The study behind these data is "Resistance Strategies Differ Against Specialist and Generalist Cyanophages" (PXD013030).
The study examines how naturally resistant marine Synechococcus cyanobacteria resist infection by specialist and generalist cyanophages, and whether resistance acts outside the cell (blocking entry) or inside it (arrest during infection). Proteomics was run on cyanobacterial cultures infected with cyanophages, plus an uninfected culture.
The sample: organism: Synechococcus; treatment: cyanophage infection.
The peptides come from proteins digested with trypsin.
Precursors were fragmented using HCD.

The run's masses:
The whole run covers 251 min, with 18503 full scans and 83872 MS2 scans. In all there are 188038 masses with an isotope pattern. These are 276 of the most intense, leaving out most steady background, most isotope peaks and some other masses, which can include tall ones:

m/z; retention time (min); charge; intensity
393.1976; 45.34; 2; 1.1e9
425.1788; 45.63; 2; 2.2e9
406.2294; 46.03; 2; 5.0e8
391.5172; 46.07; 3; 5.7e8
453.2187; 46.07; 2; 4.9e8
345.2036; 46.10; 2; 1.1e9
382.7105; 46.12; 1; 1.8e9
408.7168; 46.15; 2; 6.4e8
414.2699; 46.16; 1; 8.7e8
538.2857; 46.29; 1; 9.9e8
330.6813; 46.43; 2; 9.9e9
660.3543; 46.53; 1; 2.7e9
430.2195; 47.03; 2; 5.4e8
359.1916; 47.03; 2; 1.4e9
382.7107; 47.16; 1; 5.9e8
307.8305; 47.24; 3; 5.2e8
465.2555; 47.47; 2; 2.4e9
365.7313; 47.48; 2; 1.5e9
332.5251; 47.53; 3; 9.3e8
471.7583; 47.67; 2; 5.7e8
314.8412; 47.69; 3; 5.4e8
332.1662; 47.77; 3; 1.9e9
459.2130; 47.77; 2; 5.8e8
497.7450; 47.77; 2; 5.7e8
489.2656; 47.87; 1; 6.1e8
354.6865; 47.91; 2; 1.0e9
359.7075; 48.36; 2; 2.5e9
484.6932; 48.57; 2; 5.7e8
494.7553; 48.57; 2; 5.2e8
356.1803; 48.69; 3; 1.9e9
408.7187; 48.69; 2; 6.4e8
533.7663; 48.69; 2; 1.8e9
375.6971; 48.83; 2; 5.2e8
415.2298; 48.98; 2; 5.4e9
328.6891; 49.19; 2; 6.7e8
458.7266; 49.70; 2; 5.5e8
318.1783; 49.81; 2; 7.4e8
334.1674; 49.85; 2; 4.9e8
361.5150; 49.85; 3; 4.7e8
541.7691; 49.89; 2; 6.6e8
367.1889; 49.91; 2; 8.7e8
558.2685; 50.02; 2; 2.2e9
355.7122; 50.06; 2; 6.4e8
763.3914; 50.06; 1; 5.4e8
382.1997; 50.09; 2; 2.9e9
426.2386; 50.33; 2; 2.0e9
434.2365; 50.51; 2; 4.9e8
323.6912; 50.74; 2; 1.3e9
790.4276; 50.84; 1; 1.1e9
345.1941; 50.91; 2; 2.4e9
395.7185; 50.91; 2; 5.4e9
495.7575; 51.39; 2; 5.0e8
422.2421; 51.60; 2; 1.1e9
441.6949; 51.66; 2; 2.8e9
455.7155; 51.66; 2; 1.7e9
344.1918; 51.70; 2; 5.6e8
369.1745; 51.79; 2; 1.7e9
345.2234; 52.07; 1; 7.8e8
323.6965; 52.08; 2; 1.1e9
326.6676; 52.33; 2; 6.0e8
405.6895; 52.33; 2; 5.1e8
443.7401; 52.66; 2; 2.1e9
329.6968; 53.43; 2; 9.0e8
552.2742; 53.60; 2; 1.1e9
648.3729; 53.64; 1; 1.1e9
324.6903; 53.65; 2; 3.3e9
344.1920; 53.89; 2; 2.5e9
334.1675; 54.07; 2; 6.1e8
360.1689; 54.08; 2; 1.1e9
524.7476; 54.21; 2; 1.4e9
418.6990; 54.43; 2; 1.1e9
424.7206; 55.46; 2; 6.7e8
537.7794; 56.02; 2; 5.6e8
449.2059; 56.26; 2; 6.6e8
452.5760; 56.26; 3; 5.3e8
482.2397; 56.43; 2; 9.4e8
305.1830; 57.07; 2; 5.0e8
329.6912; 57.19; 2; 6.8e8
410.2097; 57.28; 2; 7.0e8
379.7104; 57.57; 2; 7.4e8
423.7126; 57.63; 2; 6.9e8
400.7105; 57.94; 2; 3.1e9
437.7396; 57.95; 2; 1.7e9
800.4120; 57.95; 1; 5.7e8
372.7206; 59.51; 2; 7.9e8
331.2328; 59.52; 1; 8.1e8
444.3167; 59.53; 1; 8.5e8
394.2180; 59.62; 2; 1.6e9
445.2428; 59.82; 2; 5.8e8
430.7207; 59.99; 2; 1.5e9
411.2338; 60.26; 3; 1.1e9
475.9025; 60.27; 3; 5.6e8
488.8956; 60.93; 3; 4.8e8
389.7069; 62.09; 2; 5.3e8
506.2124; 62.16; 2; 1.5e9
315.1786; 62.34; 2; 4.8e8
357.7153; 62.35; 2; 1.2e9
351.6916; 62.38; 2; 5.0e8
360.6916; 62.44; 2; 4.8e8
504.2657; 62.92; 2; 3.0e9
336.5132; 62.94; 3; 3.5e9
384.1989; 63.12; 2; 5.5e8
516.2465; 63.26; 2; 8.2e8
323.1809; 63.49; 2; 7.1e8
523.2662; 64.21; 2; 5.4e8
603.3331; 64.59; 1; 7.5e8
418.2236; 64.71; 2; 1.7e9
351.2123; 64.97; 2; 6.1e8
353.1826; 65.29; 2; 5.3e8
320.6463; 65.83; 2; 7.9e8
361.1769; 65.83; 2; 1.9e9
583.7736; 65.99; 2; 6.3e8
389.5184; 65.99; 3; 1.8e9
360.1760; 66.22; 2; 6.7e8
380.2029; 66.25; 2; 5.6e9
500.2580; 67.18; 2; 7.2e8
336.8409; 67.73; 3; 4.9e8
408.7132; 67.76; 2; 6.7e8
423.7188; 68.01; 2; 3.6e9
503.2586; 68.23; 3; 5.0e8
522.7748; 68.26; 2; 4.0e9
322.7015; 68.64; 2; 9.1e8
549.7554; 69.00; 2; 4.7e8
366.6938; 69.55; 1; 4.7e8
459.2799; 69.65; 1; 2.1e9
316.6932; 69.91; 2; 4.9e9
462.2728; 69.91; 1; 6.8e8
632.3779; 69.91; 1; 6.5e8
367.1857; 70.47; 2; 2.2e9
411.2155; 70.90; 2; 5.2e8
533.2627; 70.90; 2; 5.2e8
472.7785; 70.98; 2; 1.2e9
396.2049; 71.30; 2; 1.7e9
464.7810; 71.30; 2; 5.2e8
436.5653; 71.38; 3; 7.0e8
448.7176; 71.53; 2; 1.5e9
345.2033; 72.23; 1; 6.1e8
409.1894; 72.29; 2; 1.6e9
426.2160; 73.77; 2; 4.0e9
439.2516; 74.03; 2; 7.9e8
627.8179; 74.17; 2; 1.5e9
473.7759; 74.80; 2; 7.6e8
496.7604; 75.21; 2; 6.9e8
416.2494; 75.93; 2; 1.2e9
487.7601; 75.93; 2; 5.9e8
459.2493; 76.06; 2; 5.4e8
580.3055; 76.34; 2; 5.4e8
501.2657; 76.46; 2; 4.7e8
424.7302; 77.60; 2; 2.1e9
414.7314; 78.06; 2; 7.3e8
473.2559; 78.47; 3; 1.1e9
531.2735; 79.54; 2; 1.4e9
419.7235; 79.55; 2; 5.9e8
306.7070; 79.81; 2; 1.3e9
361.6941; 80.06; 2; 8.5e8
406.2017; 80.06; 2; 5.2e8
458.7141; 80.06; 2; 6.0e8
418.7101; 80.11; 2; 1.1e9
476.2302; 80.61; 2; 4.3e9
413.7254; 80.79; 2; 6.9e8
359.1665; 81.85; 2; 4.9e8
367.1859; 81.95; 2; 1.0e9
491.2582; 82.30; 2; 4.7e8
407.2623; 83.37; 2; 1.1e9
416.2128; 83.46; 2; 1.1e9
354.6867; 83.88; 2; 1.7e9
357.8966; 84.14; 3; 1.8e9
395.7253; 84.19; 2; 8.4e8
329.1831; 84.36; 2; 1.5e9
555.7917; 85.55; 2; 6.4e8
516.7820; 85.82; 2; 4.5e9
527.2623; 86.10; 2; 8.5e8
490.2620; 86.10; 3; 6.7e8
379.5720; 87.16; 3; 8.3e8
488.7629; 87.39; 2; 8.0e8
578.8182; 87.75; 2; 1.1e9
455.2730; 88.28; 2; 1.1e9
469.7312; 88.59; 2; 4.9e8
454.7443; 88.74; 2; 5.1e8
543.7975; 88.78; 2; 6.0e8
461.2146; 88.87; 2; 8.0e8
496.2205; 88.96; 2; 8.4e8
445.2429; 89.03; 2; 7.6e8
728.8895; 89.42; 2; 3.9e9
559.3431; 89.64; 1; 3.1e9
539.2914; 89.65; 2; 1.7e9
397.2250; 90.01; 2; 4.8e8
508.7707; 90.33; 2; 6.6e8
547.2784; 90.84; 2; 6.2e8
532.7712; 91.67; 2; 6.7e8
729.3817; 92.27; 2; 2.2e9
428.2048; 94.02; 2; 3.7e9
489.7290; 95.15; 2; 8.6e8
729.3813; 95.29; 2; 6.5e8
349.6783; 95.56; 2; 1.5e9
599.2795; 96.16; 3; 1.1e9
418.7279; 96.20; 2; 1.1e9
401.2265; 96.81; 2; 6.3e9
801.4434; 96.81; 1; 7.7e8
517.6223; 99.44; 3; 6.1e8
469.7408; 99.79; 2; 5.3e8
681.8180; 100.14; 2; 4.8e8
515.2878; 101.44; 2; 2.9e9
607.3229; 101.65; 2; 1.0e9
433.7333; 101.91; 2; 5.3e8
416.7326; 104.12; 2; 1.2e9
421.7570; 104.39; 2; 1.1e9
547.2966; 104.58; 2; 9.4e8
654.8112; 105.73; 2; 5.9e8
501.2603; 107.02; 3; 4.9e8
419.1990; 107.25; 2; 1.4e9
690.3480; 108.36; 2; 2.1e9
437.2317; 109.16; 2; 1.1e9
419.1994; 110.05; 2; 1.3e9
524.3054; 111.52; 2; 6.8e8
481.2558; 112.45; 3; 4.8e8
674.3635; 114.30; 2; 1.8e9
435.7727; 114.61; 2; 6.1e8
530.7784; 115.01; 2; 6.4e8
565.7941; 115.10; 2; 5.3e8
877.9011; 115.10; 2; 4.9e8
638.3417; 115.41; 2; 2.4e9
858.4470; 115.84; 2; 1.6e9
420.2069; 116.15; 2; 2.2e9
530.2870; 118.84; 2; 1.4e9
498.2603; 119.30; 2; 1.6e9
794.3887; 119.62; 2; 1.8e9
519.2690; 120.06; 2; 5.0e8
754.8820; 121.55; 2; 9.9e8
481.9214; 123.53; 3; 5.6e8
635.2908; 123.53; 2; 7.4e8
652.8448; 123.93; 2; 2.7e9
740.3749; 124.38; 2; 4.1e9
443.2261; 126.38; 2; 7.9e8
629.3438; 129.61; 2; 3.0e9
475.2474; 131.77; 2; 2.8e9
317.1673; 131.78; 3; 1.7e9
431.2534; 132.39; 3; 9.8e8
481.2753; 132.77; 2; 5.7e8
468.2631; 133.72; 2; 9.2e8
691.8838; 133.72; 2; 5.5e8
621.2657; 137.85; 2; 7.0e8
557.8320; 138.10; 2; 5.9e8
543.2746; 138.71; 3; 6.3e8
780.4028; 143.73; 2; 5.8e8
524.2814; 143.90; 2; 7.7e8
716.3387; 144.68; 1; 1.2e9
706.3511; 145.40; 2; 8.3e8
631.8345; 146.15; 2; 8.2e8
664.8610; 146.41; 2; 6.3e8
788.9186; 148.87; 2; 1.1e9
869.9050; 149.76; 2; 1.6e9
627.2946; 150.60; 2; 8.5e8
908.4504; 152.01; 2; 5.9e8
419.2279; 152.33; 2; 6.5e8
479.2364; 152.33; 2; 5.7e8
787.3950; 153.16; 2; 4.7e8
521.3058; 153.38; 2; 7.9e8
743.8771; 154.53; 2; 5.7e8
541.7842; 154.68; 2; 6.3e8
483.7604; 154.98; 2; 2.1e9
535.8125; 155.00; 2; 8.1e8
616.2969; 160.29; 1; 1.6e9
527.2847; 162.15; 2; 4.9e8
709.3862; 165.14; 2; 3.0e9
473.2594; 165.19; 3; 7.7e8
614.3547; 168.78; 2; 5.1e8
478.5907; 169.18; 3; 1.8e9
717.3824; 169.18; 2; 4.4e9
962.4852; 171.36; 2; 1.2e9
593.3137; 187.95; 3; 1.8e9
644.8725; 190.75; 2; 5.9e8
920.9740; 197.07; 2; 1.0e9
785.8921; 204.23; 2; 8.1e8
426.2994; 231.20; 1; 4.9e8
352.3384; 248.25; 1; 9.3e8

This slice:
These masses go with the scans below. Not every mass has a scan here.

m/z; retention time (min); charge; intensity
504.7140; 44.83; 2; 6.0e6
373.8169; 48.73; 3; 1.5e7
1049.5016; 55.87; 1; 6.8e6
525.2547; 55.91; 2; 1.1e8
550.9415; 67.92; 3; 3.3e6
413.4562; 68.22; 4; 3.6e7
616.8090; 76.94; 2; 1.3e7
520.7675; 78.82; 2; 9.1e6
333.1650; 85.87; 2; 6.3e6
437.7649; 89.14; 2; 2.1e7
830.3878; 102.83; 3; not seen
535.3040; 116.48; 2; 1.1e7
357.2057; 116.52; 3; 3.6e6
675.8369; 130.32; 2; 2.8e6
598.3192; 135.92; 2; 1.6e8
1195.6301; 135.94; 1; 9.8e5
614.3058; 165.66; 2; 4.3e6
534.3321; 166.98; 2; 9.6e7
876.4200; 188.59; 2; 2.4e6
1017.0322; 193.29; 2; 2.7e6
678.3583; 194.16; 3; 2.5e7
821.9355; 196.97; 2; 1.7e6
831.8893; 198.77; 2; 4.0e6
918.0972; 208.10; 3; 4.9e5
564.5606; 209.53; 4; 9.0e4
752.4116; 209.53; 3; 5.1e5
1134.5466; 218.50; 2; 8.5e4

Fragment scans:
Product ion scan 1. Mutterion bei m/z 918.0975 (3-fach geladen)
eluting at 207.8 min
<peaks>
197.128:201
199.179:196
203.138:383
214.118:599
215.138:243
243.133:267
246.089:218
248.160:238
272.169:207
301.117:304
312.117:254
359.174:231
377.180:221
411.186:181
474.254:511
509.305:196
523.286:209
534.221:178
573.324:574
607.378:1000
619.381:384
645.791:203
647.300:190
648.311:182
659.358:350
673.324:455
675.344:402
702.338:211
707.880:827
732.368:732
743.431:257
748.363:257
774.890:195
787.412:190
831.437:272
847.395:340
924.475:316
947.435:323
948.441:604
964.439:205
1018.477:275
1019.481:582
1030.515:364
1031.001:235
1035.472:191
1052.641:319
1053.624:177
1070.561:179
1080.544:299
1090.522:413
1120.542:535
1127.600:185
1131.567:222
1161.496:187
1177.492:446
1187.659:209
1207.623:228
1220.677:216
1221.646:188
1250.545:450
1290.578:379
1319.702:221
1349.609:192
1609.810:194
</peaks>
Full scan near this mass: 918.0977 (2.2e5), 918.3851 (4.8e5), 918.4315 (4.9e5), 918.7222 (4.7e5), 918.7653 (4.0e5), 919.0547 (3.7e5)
Fragment ions:
248.16,y2 +TK
675.34,y6
732.37,y7 +G
847.40,y8 +D
948.44,y9 +T
1019.48,y10 +A
1090.52,y11 +A
1250.55,y12 +C(cam)
1349.61,y13 +V
246.09,b2 +NM
359.17,b3 +I
1177.49,b12
1290.58,b13 +I
Peptide candidates: {"NMITGAAQM(ox)DGAILVC(cam)AATDGPMAQTK": 0.98}

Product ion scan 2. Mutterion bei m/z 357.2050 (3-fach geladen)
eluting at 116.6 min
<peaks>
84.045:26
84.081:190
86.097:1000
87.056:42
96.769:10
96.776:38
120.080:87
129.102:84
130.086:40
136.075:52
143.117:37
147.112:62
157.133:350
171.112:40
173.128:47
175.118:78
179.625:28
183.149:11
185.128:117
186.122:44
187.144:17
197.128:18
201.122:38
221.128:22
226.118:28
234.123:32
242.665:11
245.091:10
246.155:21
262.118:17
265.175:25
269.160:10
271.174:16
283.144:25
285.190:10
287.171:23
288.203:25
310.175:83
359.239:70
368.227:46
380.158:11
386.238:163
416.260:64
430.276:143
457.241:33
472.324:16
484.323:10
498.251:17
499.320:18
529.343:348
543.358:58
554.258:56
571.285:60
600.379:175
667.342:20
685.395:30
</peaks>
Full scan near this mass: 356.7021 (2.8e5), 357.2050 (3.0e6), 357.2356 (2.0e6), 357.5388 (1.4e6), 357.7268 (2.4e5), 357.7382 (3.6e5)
Fragment ions:
147.11,y1 +K
310.18,y2 +Y
457.24,y3 +F
571.29,y4 +N
186.12,b2 +KG
287.17,b3 +T
386.24,b4 +V
499.32,b5 +L
129.10,y1-H2O
130.09,y1-NH3
554.26,y4-NH3
667.34,y5-NH3
269.16,b3-H2O
368.23,b4-H2O
173.13,internal TV-CO
201.12,internal TV
234.12,internal NF-CO
262.12,internal NF
84.08,Imm-K-NH3
86.10,Imm-L/I
87.06,Imm-N
120.08,Imm-F
136.08,Imm-Y
Peptide candidates: {"KGTVLNFYK": 0.99}

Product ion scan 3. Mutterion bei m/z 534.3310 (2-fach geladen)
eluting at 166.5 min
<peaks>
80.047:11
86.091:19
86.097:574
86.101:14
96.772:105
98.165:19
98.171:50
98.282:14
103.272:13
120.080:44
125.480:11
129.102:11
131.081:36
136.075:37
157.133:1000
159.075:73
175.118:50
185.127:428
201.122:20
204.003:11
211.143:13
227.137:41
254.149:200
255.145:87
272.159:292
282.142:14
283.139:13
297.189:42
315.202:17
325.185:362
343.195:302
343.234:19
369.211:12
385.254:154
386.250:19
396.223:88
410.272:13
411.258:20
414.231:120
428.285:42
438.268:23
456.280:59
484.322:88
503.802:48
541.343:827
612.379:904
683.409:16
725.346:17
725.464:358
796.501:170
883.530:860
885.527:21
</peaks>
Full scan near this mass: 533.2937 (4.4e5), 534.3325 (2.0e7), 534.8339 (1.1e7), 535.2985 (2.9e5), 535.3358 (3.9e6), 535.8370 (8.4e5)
Fragment ions:
175.12,y1 +R
385.25,y3 +LP
484.32,y4 +V
541.34,y5 +G
612.38,y6 +A
725.46,y7 +L
883.53,y9 +SA
185.13,b2 +AI
272.16,b3 +S
343.20,b4 +A
456.28,b5 +L
683.41,b8 +AGV
255.15,y2-NH3
254.15,b3-H2O
325.19,b4-H2O
438.27,b5-H2O
157.13,a2
315.20,a4
428.29,a5
131.08,internal SA-CO
159.08,internal SA
201.12,internal IS
211.14,internal LP
86.10,Imm-L/I
Peptide candidates: {"AISALAGVLPR": 0.99}

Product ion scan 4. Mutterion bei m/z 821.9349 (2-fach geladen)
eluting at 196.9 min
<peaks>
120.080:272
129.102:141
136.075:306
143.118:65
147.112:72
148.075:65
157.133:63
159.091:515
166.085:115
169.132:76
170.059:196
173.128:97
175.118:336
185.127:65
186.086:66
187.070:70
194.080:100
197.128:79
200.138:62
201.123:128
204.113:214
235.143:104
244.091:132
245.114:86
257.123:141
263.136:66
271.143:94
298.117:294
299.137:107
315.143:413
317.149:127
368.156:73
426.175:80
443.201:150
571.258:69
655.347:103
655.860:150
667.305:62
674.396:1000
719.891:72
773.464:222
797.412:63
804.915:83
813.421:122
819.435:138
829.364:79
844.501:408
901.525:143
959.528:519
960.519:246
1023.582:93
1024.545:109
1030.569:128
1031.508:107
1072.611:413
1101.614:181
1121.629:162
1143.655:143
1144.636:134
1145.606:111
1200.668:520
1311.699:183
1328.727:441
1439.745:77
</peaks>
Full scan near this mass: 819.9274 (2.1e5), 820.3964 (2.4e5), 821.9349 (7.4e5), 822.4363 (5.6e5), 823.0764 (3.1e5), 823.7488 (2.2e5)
Fragment ions:
175.12,y1 +R
674.40,y6
773.46,y7 +V
844.50,y8 +A
959.53,y9 +D
1072.61,y10 +L
1143.66,y11 +A
1200.67,y12 +G
1328.73,y13 +Q
315.14,b2 +WQ
443.20,b3 +Q
571.26,b5 +GA
1311.70,y13-NH3
655.86,y13-H2O(2+)
719.89,y14-H2O(2+)
298.12,b2-NH3
426.18,b3-NH3
813.42,p-NH3(2+)
157.13,internal AL-CO
169.13,internal VP-CO
185.13,internal AL
186.09,internal QG
187.07,internal DA
197.13,internal VP
257.12,internal QQ
120.08,Imm-F
159.09,Imm-W
Peptide candidates: {"WQQGALDAVPAFIAR": 0.99}

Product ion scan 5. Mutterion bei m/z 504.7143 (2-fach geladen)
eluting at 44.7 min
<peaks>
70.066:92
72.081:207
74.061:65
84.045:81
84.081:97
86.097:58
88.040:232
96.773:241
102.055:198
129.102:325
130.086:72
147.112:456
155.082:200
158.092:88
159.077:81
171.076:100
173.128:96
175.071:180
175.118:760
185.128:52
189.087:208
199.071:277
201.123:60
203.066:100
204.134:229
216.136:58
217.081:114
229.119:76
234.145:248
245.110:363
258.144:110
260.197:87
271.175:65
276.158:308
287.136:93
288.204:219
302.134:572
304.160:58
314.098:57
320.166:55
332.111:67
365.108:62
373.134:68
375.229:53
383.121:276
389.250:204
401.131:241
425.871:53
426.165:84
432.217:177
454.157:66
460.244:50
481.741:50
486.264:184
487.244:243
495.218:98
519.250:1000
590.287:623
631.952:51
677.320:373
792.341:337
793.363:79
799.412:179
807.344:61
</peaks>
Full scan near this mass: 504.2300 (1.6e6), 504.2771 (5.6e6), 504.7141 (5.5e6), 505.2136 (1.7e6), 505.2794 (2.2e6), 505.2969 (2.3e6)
Fragment ions:
175.12,y1 +R
304.16,y2 +E
432.22,y3 +Q
519.25,y4 +S
590.29,y5 +A
677.32,y6 +S
792.34,y7 +D
217.08,b2 +ES
332.11,b3 +D
158.09,y1-NH3
287.14,y2-NH3
199.07,b2-H2O
314.10,b3-H2O
401.13,b4-H2O
102.06,a1
189.09,a2
84.05,Imm-E-H2O
88.04,Imm-D
Peptide candidates: {"ESDSASQER": 0.99}

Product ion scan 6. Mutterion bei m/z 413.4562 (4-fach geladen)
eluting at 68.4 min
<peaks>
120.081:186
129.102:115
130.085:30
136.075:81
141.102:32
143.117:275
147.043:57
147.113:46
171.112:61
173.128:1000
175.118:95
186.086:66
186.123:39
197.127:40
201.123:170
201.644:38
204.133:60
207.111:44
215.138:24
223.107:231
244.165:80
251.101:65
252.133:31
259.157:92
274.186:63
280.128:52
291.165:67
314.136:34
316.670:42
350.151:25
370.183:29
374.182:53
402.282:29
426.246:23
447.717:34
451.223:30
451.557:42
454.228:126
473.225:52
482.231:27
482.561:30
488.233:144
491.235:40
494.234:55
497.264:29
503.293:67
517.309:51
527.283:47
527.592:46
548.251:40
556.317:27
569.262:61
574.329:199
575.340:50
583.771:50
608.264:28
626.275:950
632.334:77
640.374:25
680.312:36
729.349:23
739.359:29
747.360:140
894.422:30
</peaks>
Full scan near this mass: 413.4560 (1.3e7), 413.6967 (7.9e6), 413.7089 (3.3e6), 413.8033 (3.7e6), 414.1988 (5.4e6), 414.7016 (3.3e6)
Fragment ions:
175.12,y1 +R
274.19,y2 +V
402.28,y3 +K
201.64,y3(2+)
517.31,y4 +D
259.16,y4(2+)
632.33,y5 +D
316.67,y5(2+)
747.36,y6 +D
374.18,y6(2+)
894.42,y7 +F
447.72,y7(2+)
491.24,y8(2+) +S
548.25,y9(2+) +N
583.77,y10(2+) +A
451.22,y11(3+) +K(cam)
494.23,y12(3+) +E
171.11,b2 +AV
729.35,y6-H2O
482.23,y8-H2O(2+)
370.18,b7-H2O(2+)
680.31,b12-H2O(2+)
143.12,a2
120.08,Imm-F
451.56,y11(3+) M+1
Peptide candidates: {"AVEK(cam)ANSFDDDKVR": 0.55, "(cam)-AVEKANSFDDDKVR": 0.20, "AVE(cam)KANSFDDDKVR": 0.15}

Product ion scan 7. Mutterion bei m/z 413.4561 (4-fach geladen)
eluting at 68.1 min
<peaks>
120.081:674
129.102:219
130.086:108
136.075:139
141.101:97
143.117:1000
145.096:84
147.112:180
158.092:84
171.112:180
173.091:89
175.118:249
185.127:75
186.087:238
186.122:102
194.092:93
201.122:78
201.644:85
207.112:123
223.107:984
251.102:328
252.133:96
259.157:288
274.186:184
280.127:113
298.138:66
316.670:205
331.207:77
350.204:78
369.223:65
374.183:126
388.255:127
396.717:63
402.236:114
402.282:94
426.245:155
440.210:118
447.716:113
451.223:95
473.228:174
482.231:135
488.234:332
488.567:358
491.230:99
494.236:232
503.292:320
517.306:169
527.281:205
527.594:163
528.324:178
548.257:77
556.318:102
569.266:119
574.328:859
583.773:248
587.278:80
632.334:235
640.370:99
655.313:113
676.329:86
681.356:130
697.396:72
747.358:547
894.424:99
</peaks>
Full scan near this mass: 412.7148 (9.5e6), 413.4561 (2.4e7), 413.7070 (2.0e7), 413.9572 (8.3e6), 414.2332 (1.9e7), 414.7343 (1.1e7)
Fragment ions:
175.12,y1 +R
274.19,y2 +V
402.28,y3 +K
201.64,y3(2+)
517.31,y4 +D
259.16,y4(2+)
632.33,y5 +D
316.67,y5(2+)
747.36,y6 +D
374.18,y6(2+)
894.42,y7 +F
447.72,y7(2+)
491.23,y8(2+) +S
548.26,y9(2+) +N
583.77,y10(2+) +A
676.33,y11(2+) +K(cam)
451.22,y11(3+)
494.24,y12(3+) +E
171.11,b2 +AV
158.09,y1-NH3
482.23,y8-H2O(2+)
143.12,a2
186.09,internal AN
120.08,Imm-F
Peptide candidates: {"AVEK(cam)ANSFDDDKVR": 0.80, "(cam)-AVEKANSFDDDKVR": 0.05}

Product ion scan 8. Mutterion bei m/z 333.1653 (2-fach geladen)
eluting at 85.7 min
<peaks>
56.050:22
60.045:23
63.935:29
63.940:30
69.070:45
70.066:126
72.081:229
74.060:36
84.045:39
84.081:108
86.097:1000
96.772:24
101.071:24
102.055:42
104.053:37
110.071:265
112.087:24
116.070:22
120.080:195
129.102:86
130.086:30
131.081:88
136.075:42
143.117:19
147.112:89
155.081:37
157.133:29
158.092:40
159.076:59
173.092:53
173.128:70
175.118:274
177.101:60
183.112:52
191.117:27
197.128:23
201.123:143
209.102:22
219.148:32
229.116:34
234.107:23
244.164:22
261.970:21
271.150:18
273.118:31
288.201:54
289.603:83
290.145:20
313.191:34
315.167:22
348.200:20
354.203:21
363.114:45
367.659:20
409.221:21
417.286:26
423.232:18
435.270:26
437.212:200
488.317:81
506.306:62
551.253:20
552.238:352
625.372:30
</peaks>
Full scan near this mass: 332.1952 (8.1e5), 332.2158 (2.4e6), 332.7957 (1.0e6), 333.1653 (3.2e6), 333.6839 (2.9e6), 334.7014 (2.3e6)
Fragment ions: no ion series assigned
Peptide candidates: no peptide assigned

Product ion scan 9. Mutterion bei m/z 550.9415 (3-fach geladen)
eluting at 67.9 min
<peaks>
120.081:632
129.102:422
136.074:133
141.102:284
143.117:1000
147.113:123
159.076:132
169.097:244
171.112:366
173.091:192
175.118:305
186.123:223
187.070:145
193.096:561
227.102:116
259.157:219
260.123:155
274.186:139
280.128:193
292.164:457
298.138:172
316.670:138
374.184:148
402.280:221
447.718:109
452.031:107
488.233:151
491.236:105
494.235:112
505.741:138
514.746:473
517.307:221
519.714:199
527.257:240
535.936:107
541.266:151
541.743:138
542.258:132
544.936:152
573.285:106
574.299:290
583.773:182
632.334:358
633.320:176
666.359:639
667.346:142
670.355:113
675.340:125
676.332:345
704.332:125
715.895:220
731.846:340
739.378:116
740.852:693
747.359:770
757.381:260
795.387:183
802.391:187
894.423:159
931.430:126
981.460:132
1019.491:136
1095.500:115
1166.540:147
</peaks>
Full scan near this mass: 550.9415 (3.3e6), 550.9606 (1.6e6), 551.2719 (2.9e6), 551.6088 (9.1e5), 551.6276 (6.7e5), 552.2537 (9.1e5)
Fragment ions:
175.12,y1 +R
274.19,y2 +V
402.28,y3 +K
517.31,y4 +D
259.16,y4(2+)
632.33,y5 +D
316.67,y5(2+)
747.36,y6 +D
374.18,y6(2+)
894.42,y7 +F
447.72,y7(2+)
981.46,y8 +S
491.24,y8(2+)
1095.50,y9 +N
1166.54,y10 +A
583.77,y10(2+)
676.33,y11(2+) +K(cam)
740.85,y12(2+) +E
494.24,y12(3+)
527.26,y13(3+) +V
171.11,b2 +AV
670.36,b6
757.38,b7 +S
731.85,y12-H2O(2+)
739.38,b7-H2O
143.12,a2
544.94,p-H2O(3+)
120.08,Imm-F
Peptide candidates: {"AVEK(cam)ANSFDDDKVR": 0.90}

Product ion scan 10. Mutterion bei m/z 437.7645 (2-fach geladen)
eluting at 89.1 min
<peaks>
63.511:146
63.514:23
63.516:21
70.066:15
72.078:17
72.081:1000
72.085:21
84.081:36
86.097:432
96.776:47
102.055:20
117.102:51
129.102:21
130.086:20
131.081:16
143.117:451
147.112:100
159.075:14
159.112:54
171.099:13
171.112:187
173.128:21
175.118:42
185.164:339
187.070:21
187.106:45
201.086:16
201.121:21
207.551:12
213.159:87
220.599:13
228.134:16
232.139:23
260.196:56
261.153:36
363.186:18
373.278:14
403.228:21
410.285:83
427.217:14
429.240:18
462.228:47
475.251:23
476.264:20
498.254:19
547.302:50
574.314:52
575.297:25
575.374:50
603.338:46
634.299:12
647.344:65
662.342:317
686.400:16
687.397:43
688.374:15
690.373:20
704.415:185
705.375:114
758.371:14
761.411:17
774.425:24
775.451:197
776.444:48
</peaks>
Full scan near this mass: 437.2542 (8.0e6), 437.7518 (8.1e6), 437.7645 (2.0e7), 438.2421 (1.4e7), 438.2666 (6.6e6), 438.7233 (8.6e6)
Fragment ions:
147.11,y1 +K
260.20,y2 +I
373.28,y3 +L
575.37,y5 +TT
704.42,y6 +E
775.45,y7 +A
171.11,b2 +VA
129.10,y1-H2O
130.09,y1-NH3
686.40,y6-H2O
687.40,y6-NH3
143.12,a2
201.09,internal AE
72.08,Imm-V
84.08,Imm-K-NH3
86.10,Imm-L/I
102.06,Imm-E
Peptide candidates: {"VAETTLIK": 0.99}

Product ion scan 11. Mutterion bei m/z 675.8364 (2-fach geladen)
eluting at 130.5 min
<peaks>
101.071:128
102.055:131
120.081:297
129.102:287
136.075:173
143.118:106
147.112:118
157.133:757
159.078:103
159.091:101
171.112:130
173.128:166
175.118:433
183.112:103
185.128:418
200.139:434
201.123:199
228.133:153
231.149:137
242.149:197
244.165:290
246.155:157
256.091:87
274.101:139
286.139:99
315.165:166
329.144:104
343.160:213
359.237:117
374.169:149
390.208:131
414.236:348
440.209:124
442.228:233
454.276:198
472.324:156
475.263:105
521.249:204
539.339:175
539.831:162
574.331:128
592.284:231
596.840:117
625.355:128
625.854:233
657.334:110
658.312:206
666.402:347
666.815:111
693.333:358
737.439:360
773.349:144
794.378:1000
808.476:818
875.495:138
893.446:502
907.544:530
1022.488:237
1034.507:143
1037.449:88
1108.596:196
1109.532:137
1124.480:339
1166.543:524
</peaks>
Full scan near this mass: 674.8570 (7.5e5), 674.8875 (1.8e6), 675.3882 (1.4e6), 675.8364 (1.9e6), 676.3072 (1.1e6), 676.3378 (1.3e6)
Fragment ions:
175.12,y1 +R
246.16,y2 +A
390.21,y4 +SG
521.25,y5 +M
592.28,y6 +A
693.33,y7 +T
794.38,y8 +T
893.45,y9 +V
1022.49,y10 +E
1166.54,y12 +GS
185.13,b2 +AL
242.15,b3 +G
440.21,b5-H2O
157.13,a2
256.09,internal GSE-H2O
274.10,internal GSE
102.06,Imm-E
Peptide candidates: {"ALGSEVTTAMSGAR": 0.99}

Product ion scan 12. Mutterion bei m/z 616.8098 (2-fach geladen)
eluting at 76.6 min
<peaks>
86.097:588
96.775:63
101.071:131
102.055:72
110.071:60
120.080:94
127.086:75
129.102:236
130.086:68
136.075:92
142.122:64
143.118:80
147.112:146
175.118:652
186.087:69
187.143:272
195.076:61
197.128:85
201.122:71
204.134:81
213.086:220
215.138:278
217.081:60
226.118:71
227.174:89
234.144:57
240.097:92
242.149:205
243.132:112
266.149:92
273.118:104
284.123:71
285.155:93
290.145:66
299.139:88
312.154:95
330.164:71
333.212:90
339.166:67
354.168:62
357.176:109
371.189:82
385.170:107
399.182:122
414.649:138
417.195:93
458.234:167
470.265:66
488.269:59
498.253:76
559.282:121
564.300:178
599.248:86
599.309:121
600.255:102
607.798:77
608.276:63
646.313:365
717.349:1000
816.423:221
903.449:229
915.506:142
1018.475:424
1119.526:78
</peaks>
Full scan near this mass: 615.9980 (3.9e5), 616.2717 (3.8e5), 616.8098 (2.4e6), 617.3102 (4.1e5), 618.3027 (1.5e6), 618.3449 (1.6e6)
Fragment ions:
175.12,y1 +R
458.23,y4 +GPE
559.28,y5 +T
646.31,y6 +S
717.35,y7 +A
816.42,y8 +V
903.45,y9 +S
1018.48,y10 +D
1119.53,y11 +T
215.14,b2 +LT
330.16,b3 +D
417.20,b4 +S
197.13,b2-H2O
312.15,b3-H2O
399.18,b4-H2O
498.25,b5-H2O
187.14,a2
607.80,p-H2O(2+)
217.08,internal TD
284.12,internal GPE
385.17,internal TGPE
86.10,Imm-L/I
102.06,Imm-E
Peptide candidates: {"LTDSVASTGPER": 0.99}

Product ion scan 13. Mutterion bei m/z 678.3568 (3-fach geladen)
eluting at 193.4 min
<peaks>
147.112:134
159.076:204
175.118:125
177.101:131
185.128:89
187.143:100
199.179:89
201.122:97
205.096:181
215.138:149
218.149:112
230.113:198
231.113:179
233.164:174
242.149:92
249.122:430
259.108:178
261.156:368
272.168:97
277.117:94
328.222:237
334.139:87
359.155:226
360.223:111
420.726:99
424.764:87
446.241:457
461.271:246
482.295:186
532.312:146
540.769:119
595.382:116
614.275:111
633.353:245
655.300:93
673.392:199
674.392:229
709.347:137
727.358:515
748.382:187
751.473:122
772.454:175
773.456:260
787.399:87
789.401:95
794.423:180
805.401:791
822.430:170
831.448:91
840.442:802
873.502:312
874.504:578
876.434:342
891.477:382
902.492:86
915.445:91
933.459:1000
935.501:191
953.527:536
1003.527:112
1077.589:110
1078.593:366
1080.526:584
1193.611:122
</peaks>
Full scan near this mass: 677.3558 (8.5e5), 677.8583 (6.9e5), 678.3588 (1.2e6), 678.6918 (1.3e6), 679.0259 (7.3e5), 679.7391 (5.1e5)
Fragment ions:
147.11,y1 +K
261.16,y2 +N
360.22,y3 +V
461.27,y4 +T
532.31,y5 +A
633.35,y6 +T
748.38,y7 +D
805.40,y8 +G
876.43,y9 +A
933.46,y10 +G
1080.53,y11 +F
540.77,y11(2+)
1193.61,y12 +L
159.08,b2 +TG
230.11,b3 +A
359.16,b4 +E
614.28,b7 +PGT
727.36,b8 +L
840.44,b9 +L
953.53,b10 +L
787.40,y8-H2O
915.45,y10-H2O
709.35,b8-H2O
822.43,b9-H2O
177.10,internal FG-CO
187.14,internal TL-CO
201.12,internal TV
205.10,internal FG
215.14,internal TL
328.22,internal TLL
482.30,internal PGTLL
595.38,internal PGTLLL
Peptide candidates: {"TGAEPGTLLLFGAGDTATVNK": 0.99}
Another precursor seems to contribute: EFGFTVENLVAK [z=2] - y2 218.15, b2 277.12, b3 334.14, y7 772.45, y8 873.50, y10 1077.59

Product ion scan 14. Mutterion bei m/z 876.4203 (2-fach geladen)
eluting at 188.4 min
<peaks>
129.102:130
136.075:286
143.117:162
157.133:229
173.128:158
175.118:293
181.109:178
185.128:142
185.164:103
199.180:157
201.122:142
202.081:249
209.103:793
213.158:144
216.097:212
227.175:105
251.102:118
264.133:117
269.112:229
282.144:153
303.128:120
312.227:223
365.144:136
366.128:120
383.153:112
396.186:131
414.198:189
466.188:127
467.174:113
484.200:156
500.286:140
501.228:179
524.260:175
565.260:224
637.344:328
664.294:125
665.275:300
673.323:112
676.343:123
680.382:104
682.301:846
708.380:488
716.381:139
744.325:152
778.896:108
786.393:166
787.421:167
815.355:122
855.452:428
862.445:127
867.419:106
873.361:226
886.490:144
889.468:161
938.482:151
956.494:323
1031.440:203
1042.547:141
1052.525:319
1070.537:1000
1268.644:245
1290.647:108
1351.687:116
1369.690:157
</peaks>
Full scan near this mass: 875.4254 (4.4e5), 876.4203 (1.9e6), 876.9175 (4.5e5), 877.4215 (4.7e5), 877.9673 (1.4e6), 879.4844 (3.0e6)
Fragment ions:
269.11,y2 +SY
383.15,y3 +N
484.20,y4 +T
682.30,y6 +PT
209.10,b2 +HA
524.26,b5 +PAF
637.34,b6 +L
708.38,b7 +A
855.45,b8 +F
956.49,b9 +T
1070.54,b10 +N
1268.64,b12 +PT
1369.69,b13 +T
251.10,y2-H2O
365.14,y3-H2O
366.13,y3-NH3
466.19,y4-H2O
467.17,y4-NH3
664.29,y6-H2O
665.28,y6-NH3
938.48,b9-H2O
1052.53,b10-H2O
676.34,b13-H2O(2+)
181.11,a2
680.38,a7
1042.55,a10
867.42,p-H2O(2+)
157.13,internal LA-CO
185.13,internal LA
202.08,internal NS
216.10,internal TN
303.13,internal TNS
414.20,internal TNPT
500.29,internal PAFLA
501.23,internal PTTNS
136.08,Imm-Y
Peptide candidates: {"HAPAFLAFTNPTTNSY": 0.99}

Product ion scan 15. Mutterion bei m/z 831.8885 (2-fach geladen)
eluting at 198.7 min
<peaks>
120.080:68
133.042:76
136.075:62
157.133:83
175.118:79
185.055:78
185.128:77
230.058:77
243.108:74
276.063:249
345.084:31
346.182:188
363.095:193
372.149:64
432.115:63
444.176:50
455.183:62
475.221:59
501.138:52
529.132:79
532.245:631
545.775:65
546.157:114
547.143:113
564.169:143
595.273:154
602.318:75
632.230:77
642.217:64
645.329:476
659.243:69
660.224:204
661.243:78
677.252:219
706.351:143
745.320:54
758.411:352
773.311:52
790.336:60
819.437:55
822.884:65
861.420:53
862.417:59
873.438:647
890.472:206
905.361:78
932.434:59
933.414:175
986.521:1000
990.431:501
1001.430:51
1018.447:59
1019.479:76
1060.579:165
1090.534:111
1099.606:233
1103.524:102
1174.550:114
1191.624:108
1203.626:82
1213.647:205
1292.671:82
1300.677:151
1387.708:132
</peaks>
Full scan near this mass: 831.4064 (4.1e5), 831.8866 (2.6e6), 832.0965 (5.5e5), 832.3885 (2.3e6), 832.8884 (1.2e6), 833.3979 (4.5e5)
Fragment ions:
175.12,y1 +R
346.18,y3 +GN
475.22,y4 +E
532.25,y5 +G
645.33,y6 +L
758.41,y7 +I
873.44,y8 +D
986.52,y9 +L
1099.61,y10 +I
1213.65,y11 +N
1300.68,y12 +S
1387.71,y13 +S
276.06,b2 +C(cam)D
363.10,b3 +S
564.17,b5 +SN
677.25,b6 +I
790.34,b7 +L
905.36,b8 +D
1018.45,b9 +I
345.08,b3-H2O
432.12,b4-H2O
546.16,b5-H2O
547.14,b5-NH3
659.24,b6-H2O
660.22,b6-NH3
773.31,b7-NH3
133.04,a1
822.88,p-H2O(2+)
Peptide candidates: {"C(cam)DSSNILDILGEGNR": 0.99}

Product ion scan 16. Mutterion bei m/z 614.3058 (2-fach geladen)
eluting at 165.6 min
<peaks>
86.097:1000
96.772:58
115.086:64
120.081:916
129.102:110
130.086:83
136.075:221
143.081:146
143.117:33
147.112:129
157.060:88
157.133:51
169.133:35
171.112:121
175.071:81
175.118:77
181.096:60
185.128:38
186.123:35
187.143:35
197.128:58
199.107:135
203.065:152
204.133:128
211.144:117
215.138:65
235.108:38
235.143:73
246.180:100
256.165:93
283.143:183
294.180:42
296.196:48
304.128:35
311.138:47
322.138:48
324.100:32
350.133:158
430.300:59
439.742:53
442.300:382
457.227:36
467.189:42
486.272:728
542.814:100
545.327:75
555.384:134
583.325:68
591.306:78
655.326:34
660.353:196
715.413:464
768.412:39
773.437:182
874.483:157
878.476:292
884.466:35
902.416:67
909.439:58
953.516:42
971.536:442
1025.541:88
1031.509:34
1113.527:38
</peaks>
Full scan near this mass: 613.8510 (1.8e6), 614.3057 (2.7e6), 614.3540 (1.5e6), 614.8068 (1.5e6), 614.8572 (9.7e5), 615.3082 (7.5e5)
Fragment ions:
147.11,y1 +K
246.18,y2 +V
442.30,y4 +PV
555.38,y5 +L
715.41,y6 +C(cam)
878.48,y7 +Y
439.74,y7(2+)
1025.54,y8 +F
203.07,b2 +SD
350.13,b3 +F
129.10,y1-H2O
130.09,y1-NH3
175.07,a2
322.14,a3
169.13,internal PV-CO
197.13,internal PV
211.14,internal LP
283.14,internal FY-CO
296.20,internal PVV
311.14,internal FY
324.10,internal YC(cam)
86.10,Imm-L/I
120.08,Imm-F
136.08,Imm-Y
Peptide candidates: {"SDFYC(cam)LPVVK": 0.99}

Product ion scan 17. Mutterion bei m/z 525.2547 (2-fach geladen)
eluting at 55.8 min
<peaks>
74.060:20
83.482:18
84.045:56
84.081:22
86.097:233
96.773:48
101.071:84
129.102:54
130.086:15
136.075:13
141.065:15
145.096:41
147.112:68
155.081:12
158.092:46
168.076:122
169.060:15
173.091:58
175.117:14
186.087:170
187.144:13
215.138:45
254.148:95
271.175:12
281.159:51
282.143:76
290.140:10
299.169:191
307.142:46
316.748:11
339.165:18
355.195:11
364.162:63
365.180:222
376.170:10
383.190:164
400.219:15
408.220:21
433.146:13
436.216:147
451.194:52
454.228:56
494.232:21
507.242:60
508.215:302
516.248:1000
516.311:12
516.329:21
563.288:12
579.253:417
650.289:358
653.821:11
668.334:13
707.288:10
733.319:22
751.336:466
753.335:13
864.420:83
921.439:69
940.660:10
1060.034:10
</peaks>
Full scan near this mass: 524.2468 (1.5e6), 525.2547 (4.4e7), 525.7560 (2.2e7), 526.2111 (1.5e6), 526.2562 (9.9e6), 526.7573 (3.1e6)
Fragment ions:
147.11,y1 +K
307.14,y2 +C(cam)
364.16,y3 +G
451.19,y4 +S
508.22,y5 +G
579.25,y6 +A
650.29,y7 +A
751.34,y8 +T
376.17,y8(2+)
864.42,y9 +I
921.44,y10 +G
186.09,b2 +QG
299.17,b3 +I
400.22,b4 +T
129.10,y1-H2O
130.09,y1-NH3
733.32,y8-H2O
168.08,b2-H2O
169.06,b2-NH3
281.16,b3-H2O
282.14,b3-NH3
383.19,b4-NH3
454.23,b5-NH3
668.33,b8-H2O
101.07,a1
158.09,a2
271.18,a3
516.25,p-H2O(2+)
145.10,internal TA-CO
155.08,internal TA-H2O
173.09,internal TA
187.14,internal IT-CO
215.14,internal IT
74.06,Imm-T
84.05,Imm-Q-NH3
84.08,Imm-K-NH3
86.10,Imm-L/I
Peptide candidates: {"QGITAAGSGC(cam)K": 0.99}

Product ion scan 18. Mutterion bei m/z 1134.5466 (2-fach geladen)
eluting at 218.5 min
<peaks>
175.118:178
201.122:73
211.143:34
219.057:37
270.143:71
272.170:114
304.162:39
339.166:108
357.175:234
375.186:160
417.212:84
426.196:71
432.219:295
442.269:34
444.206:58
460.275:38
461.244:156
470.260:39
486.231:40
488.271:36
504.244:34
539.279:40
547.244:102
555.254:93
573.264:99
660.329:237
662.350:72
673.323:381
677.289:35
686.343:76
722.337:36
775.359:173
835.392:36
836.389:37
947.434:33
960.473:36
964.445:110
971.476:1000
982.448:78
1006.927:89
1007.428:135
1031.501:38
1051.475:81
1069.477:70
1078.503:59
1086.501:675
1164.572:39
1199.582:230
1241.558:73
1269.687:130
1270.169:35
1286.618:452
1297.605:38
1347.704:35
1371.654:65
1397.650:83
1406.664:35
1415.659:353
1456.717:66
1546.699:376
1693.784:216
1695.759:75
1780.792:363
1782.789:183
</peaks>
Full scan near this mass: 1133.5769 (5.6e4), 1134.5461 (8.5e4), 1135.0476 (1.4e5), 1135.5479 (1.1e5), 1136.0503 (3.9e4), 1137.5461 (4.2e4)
Fragment ions:
175.12,y1 +R
304.16,y2 +E
432.22,y4 +GA
547.24,y5 +D
660.33,y6 +L
775.36,y7 +D
971.48,y9 +PV
1086.50,y10 +D
1199.58,y11 +I
1286.62,y12 +S
1415.66,y13 +E
1546.70,y14 +M
1693.78,y15 +F
1780.79,y16 +S
947.43,y17(2+) +I
201.12,b2 +IS
375.19,b4 +SS
488.27,b5 +I
982.45,b9
1069.48,b10 +S
1297.61,b12 +ID
1397.65,y13-H2O
270.14,b3-H2O
357.18,b4-H2O
470.26,b5-H2O
835.39,b8-H2O
964.45,b9-H2O
1051.48,b10-H2O
460.28,a5
836.39,b8-H2O M+1
Peptide candidates: {"ISSSISFMESIDPVDLDGAER": 0.90}

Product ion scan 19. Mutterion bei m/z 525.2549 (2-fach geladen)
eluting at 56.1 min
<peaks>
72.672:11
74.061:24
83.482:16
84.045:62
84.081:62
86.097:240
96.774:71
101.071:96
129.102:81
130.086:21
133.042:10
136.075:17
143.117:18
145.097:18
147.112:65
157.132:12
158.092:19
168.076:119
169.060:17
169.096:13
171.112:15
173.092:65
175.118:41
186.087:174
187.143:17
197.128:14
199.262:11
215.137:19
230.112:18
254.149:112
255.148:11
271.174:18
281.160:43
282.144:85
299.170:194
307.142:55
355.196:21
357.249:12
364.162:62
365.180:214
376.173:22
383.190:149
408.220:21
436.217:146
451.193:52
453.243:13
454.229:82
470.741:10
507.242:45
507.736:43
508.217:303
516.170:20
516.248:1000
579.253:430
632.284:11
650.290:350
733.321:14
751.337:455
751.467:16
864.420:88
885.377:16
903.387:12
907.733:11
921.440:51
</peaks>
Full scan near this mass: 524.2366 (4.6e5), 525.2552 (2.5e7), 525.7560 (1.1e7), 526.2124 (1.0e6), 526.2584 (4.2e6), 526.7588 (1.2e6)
The same precursor as scan 17 and at about the same time. Shared peaks include scan 17's y4, y5, y6, y7, y8, y8(2+), y9 and y10.
Fragment ions:
147.11,y1 +K
307.14,y2 +C(cam)
364.16,y3 +G
451.19,y4 +S
508.22,y5 +G
579.25,y6 +A
650.29,y7 +A
751.34,y8 +T
376.17,y8(2+)
864.42,y9 +I
921.44,y10 +G
186.09,b2 +QG
299.17,b3 +I
903.39,b10
129.10,y1-H2O
130.09,y1-NH3
632.28,y7-H2O
733.32,y8-H2O
168.08,b2-H2O
169.06,b2-NH3
281.16,b3-H2O
282.14,b3-NH3
383.19,b4-NH3
453.24,b5-H2O
454.23,b5-NH3
885.38,b10-H2O
101.07,a1
158.09,a2
271.17,a3
516.25,p-H2O(2+)
143.12,internal GI-CO
145.10,internal TA-CO
171.11,internal GI
173.09,internal TA
187.14,internal IT-CO
197.13,internal IT-H2O
215.14,internal IT
74.06,Imm-T
84.05,Imm-Q-NH3
84.08,Imm-K-NH3
86.10,Imm-L/I
133.04,Imm-C(cam)
Peptide candidates: {"QGITAAGSGC(cam)K": 0.99}

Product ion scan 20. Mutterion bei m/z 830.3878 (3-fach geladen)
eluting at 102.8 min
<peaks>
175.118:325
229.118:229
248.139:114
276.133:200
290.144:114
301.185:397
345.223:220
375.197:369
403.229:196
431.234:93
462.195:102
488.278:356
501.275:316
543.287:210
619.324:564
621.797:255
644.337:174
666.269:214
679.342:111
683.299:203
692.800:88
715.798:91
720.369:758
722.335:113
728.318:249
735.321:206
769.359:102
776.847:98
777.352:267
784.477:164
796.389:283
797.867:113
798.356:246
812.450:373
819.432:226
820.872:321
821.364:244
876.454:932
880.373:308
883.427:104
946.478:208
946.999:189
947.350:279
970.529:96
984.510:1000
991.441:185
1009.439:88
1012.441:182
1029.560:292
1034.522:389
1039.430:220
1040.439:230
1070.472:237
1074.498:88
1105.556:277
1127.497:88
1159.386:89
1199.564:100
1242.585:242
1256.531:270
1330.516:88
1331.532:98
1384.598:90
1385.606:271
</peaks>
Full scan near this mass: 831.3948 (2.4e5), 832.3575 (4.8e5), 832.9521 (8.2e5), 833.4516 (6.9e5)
Fragment ions:
175.12,y1 +R
619.32,y5
720.37,y6 +T
819.43,y7 +V
876.45,y8 +G
1034.52,y10 +SA
1105.56,y11 +A
683.30,b6
796.39,b7 +L
883.43,b8 +S
1127.50,b10 +ED
1256.53,b11 +E
1384.60,b12 +Q
692.80,b12(2+)
728.32,b13(2+) +A
970.53,y10-CH4SO
666.27,b6-NH3
798.36,b15-H2O(2+)
Peptide candidates: {"STTHQQLSEDEQASAGVTPTM(ox)VR": 0.95}

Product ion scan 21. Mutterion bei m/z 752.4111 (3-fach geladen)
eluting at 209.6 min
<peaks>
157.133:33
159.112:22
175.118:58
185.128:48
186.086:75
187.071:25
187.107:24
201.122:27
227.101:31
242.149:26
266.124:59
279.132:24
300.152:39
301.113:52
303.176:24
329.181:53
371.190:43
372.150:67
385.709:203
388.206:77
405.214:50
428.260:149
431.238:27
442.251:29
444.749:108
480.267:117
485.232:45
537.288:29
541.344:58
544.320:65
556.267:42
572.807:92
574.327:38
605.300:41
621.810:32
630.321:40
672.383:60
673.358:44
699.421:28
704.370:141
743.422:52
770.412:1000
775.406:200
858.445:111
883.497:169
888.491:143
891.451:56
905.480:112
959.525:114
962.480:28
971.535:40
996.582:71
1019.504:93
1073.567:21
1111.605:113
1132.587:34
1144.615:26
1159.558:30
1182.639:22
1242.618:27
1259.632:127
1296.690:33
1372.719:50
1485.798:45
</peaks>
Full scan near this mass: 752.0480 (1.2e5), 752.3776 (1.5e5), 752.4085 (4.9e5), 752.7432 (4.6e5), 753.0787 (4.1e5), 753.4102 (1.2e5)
Fragment ions:
175.12,y1 +R
303.18,y2 +Q
431.24,y3 +Q
544.32,y4 +L
673.36,y5 +E
770.41,y6 +P
385.71,y6(2+)
883.50,y7 +L
442.25,y7(2+)
996.58,y8 +L
1111.61,y9 +D
1182.64,y10 +A
1296.69,y11 +N
266.12,b2 +HQ
605.30,b5 +PEL
704.37,b6 +V
775.41,b7 +A
388.21,b7(2+)
888.49,b8 +L
444.75,b8(2+)
959.53,b9 +A
480.27,b9(2+)
1073.57,b10 +N
537.29,b10(2+)
1144.62,b11 +A
572.81,b11(2+)
1259.63,b12 +D
630.32,b12(2+)
1372.72,b13 +L
1485.80,b14 +L
621.81,b12-NH3(2+)
157.13,internal AL-CO
185.13,internal AL
186.09,internal AN
187.07,internal AD
227.10,internal PE
242.15,internal LQ
300.15,internal ADL
301.11,internal NAD
371.19,internal ELQ
372.15,internal ANAD
Peptide candidates: {"HQPELVALANADLLPELQQR": 0.99}

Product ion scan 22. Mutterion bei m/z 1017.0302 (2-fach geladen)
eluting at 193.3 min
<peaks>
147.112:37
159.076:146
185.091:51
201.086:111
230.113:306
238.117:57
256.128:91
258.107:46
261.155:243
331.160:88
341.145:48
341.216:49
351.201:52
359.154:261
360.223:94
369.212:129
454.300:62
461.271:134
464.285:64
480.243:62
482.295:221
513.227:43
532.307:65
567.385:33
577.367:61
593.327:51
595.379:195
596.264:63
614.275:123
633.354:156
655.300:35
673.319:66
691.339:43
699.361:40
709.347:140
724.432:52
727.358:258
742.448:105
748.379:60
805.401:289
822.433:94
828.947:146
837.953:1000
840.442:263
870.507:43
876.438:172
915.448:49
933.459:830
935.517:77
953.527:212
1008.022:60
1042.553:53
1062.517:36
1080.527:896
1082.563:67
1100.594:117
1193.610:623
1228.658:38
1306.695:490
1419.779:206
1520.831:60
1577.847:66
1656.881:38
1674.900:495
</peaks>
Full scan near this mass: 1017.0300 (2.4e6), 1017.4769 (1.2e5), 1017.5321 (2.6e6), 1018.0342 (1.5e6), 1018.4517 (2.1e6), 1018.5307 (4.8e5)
The same neutral mass as scan 13, at another charge and at about the same time. Recurring here: that scan's y5, y6, y7, y8, y9, y10, y11 and y12.
Fragment ions:
147.11,y1 +K
261.16,y2 +N
360.22,y3 +V
461.27,y4 +T
532.31,y5 +A
633.35,y6 +T
748.38,y7 +D
805.40,y8 +G
876.44,y9 +A
933.46,y10 +G
1080.53,y11 +F
1193.61,y12 +L
1306.70,y13 +L
1419.78,y14 +L
1520.83,y15 +T
1577.85,y16 +G
1674.90,y17 +P
837.95,y17(2+)
159.08,b2 +TG
230.11,b3 +A
359.15,b4 +E
513.23,b6 +PG
614.28,b7 +T
727.36,b8 +L
840.44,b9 +L
953.53,b10 +L
1100.59,b11 +F
1228.66,b13 +GA
915.45,y10-H2O
1062.52,y11-H2O
1656.88,y17-H2O
828.95,y17-H2O(2+)
341.15,b4-H2O
596.26,b7-H2O
709.35,b8-H2O
822.43,b9-H2O
935.52,b10-H2O
331.16,a4
699.36,a8
1008.02,p-H2O(2+)
201.09,internal AE
238.12,internal PGT-H2O
256.13,internal PGT
258.11,internal GAE
369.21,internal PGTL
482.30,internal PGTLL
595.38,internal PGTLLL
Peptide candidates: {"TGAEPGTLLLFGAGDTATVNK": 0.99}

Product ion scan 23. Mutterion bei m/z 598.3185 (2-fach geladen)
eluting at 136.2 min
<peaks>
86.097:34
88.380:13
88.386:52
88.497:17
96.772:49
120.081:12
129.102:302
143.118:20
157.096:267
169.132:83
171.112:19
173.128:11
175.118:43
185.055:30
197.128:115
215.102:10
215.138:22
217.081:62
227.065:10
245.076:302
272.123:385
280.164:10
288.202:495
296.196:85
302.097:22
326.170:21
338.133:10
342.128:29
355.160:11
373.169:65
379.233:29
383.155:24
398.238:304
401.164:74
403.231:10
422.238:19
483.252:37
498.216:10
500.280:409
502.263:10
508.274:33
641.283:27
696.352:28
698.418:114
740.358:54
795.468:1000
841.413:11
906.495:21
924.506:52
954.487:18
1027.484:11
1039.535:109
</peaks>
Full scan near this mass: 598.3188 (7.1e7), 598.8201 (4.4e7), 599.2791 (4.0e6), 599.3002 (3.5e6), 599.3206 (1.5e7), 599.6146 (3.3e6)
Fragment ions:
175.12,y1 +R
288.20,y2 +I
403.23,y3 +D
500.28,y4 +P
698.42,y6 +VV
795.47,y7 +P
398.24,y7(2+)
924.51,y8 +E
1039.54,y9 +D
157.10,b2 +GV
272.12,b3 +D
401.16,b4 +E
498.22,b5 +P
696.35,b7 +VV
483.25,y4-NH3
906.50,y8-H2O
383.16,b4-H2O
129.10,a2
373.17,a4
169.13,internal PV-CO
197.13,internal PV
215.10,internal VD
217.08,internal DE-CO
227.07,internal DE-H2O
245.08,internal DE
296.20,internal PVV
326.17,internal EPV
342.13,internal DEP
508.27,internal PVVPD
86.10,Imm-L/I
Peptide candidates: {"GVDEPVVPDIR": 0.99}

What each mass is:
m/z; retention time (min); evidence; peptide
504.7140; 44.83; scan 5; ESDSASQER
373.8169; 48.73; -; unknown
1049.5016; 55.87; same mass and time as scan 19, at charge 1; QGITAAGSGC(cam)K
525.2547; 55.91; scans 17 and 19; QGITAAGSGC(cam)K
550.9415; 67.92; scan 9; AVEK(cam)ANSFDDDKVR
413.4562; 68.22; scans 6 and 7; AVEK(cam)ANSFDDDKVR (site uncertain)
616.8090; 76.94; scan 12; LTDSVASTGPER
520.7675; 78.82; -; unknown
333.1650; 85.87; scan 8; unknown
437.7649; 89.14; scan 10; VAETTLIK
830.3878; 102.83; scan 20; STTHQQLSEDEQASAGVTPTM(ox)VR
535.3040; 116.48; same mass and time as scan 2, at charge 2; KGTVLNFYK
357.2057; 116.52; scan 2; KGTVLNFYK
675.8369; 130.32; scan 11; ALGSEVTTAMSGAR
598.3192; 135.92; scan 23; GVDEPVVPDIR
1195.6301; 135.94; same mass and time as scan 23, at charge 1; GVDEPVVPDIR
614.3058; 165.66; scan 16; SDFYC(cam)LPVVK
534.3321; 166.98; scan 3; AISALAGVLPR
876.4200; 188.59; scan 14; HAPAFLAFTNPTTNSY
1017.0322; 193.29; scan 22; TGAEPGTLLLFGAGDTATVNK
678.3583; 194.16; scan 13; TGAEPGTLLLFGAGDTATVNK
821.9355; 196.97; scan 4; WQQGALDAVPAFIAR
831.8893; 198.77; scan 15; C(cam)DSSNILDILGEGNR
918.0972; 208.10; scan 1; NMITGAAQM(ox)DGAILVC(cam)AATDGPMAQTK
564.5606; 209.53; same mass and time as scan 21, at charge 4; HQPELVALANADLLPELQQR
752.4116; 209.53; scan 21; HQPELVALANADLLPELQQR
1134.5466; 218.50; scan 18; ISSSISFMESIDPVDLDGAER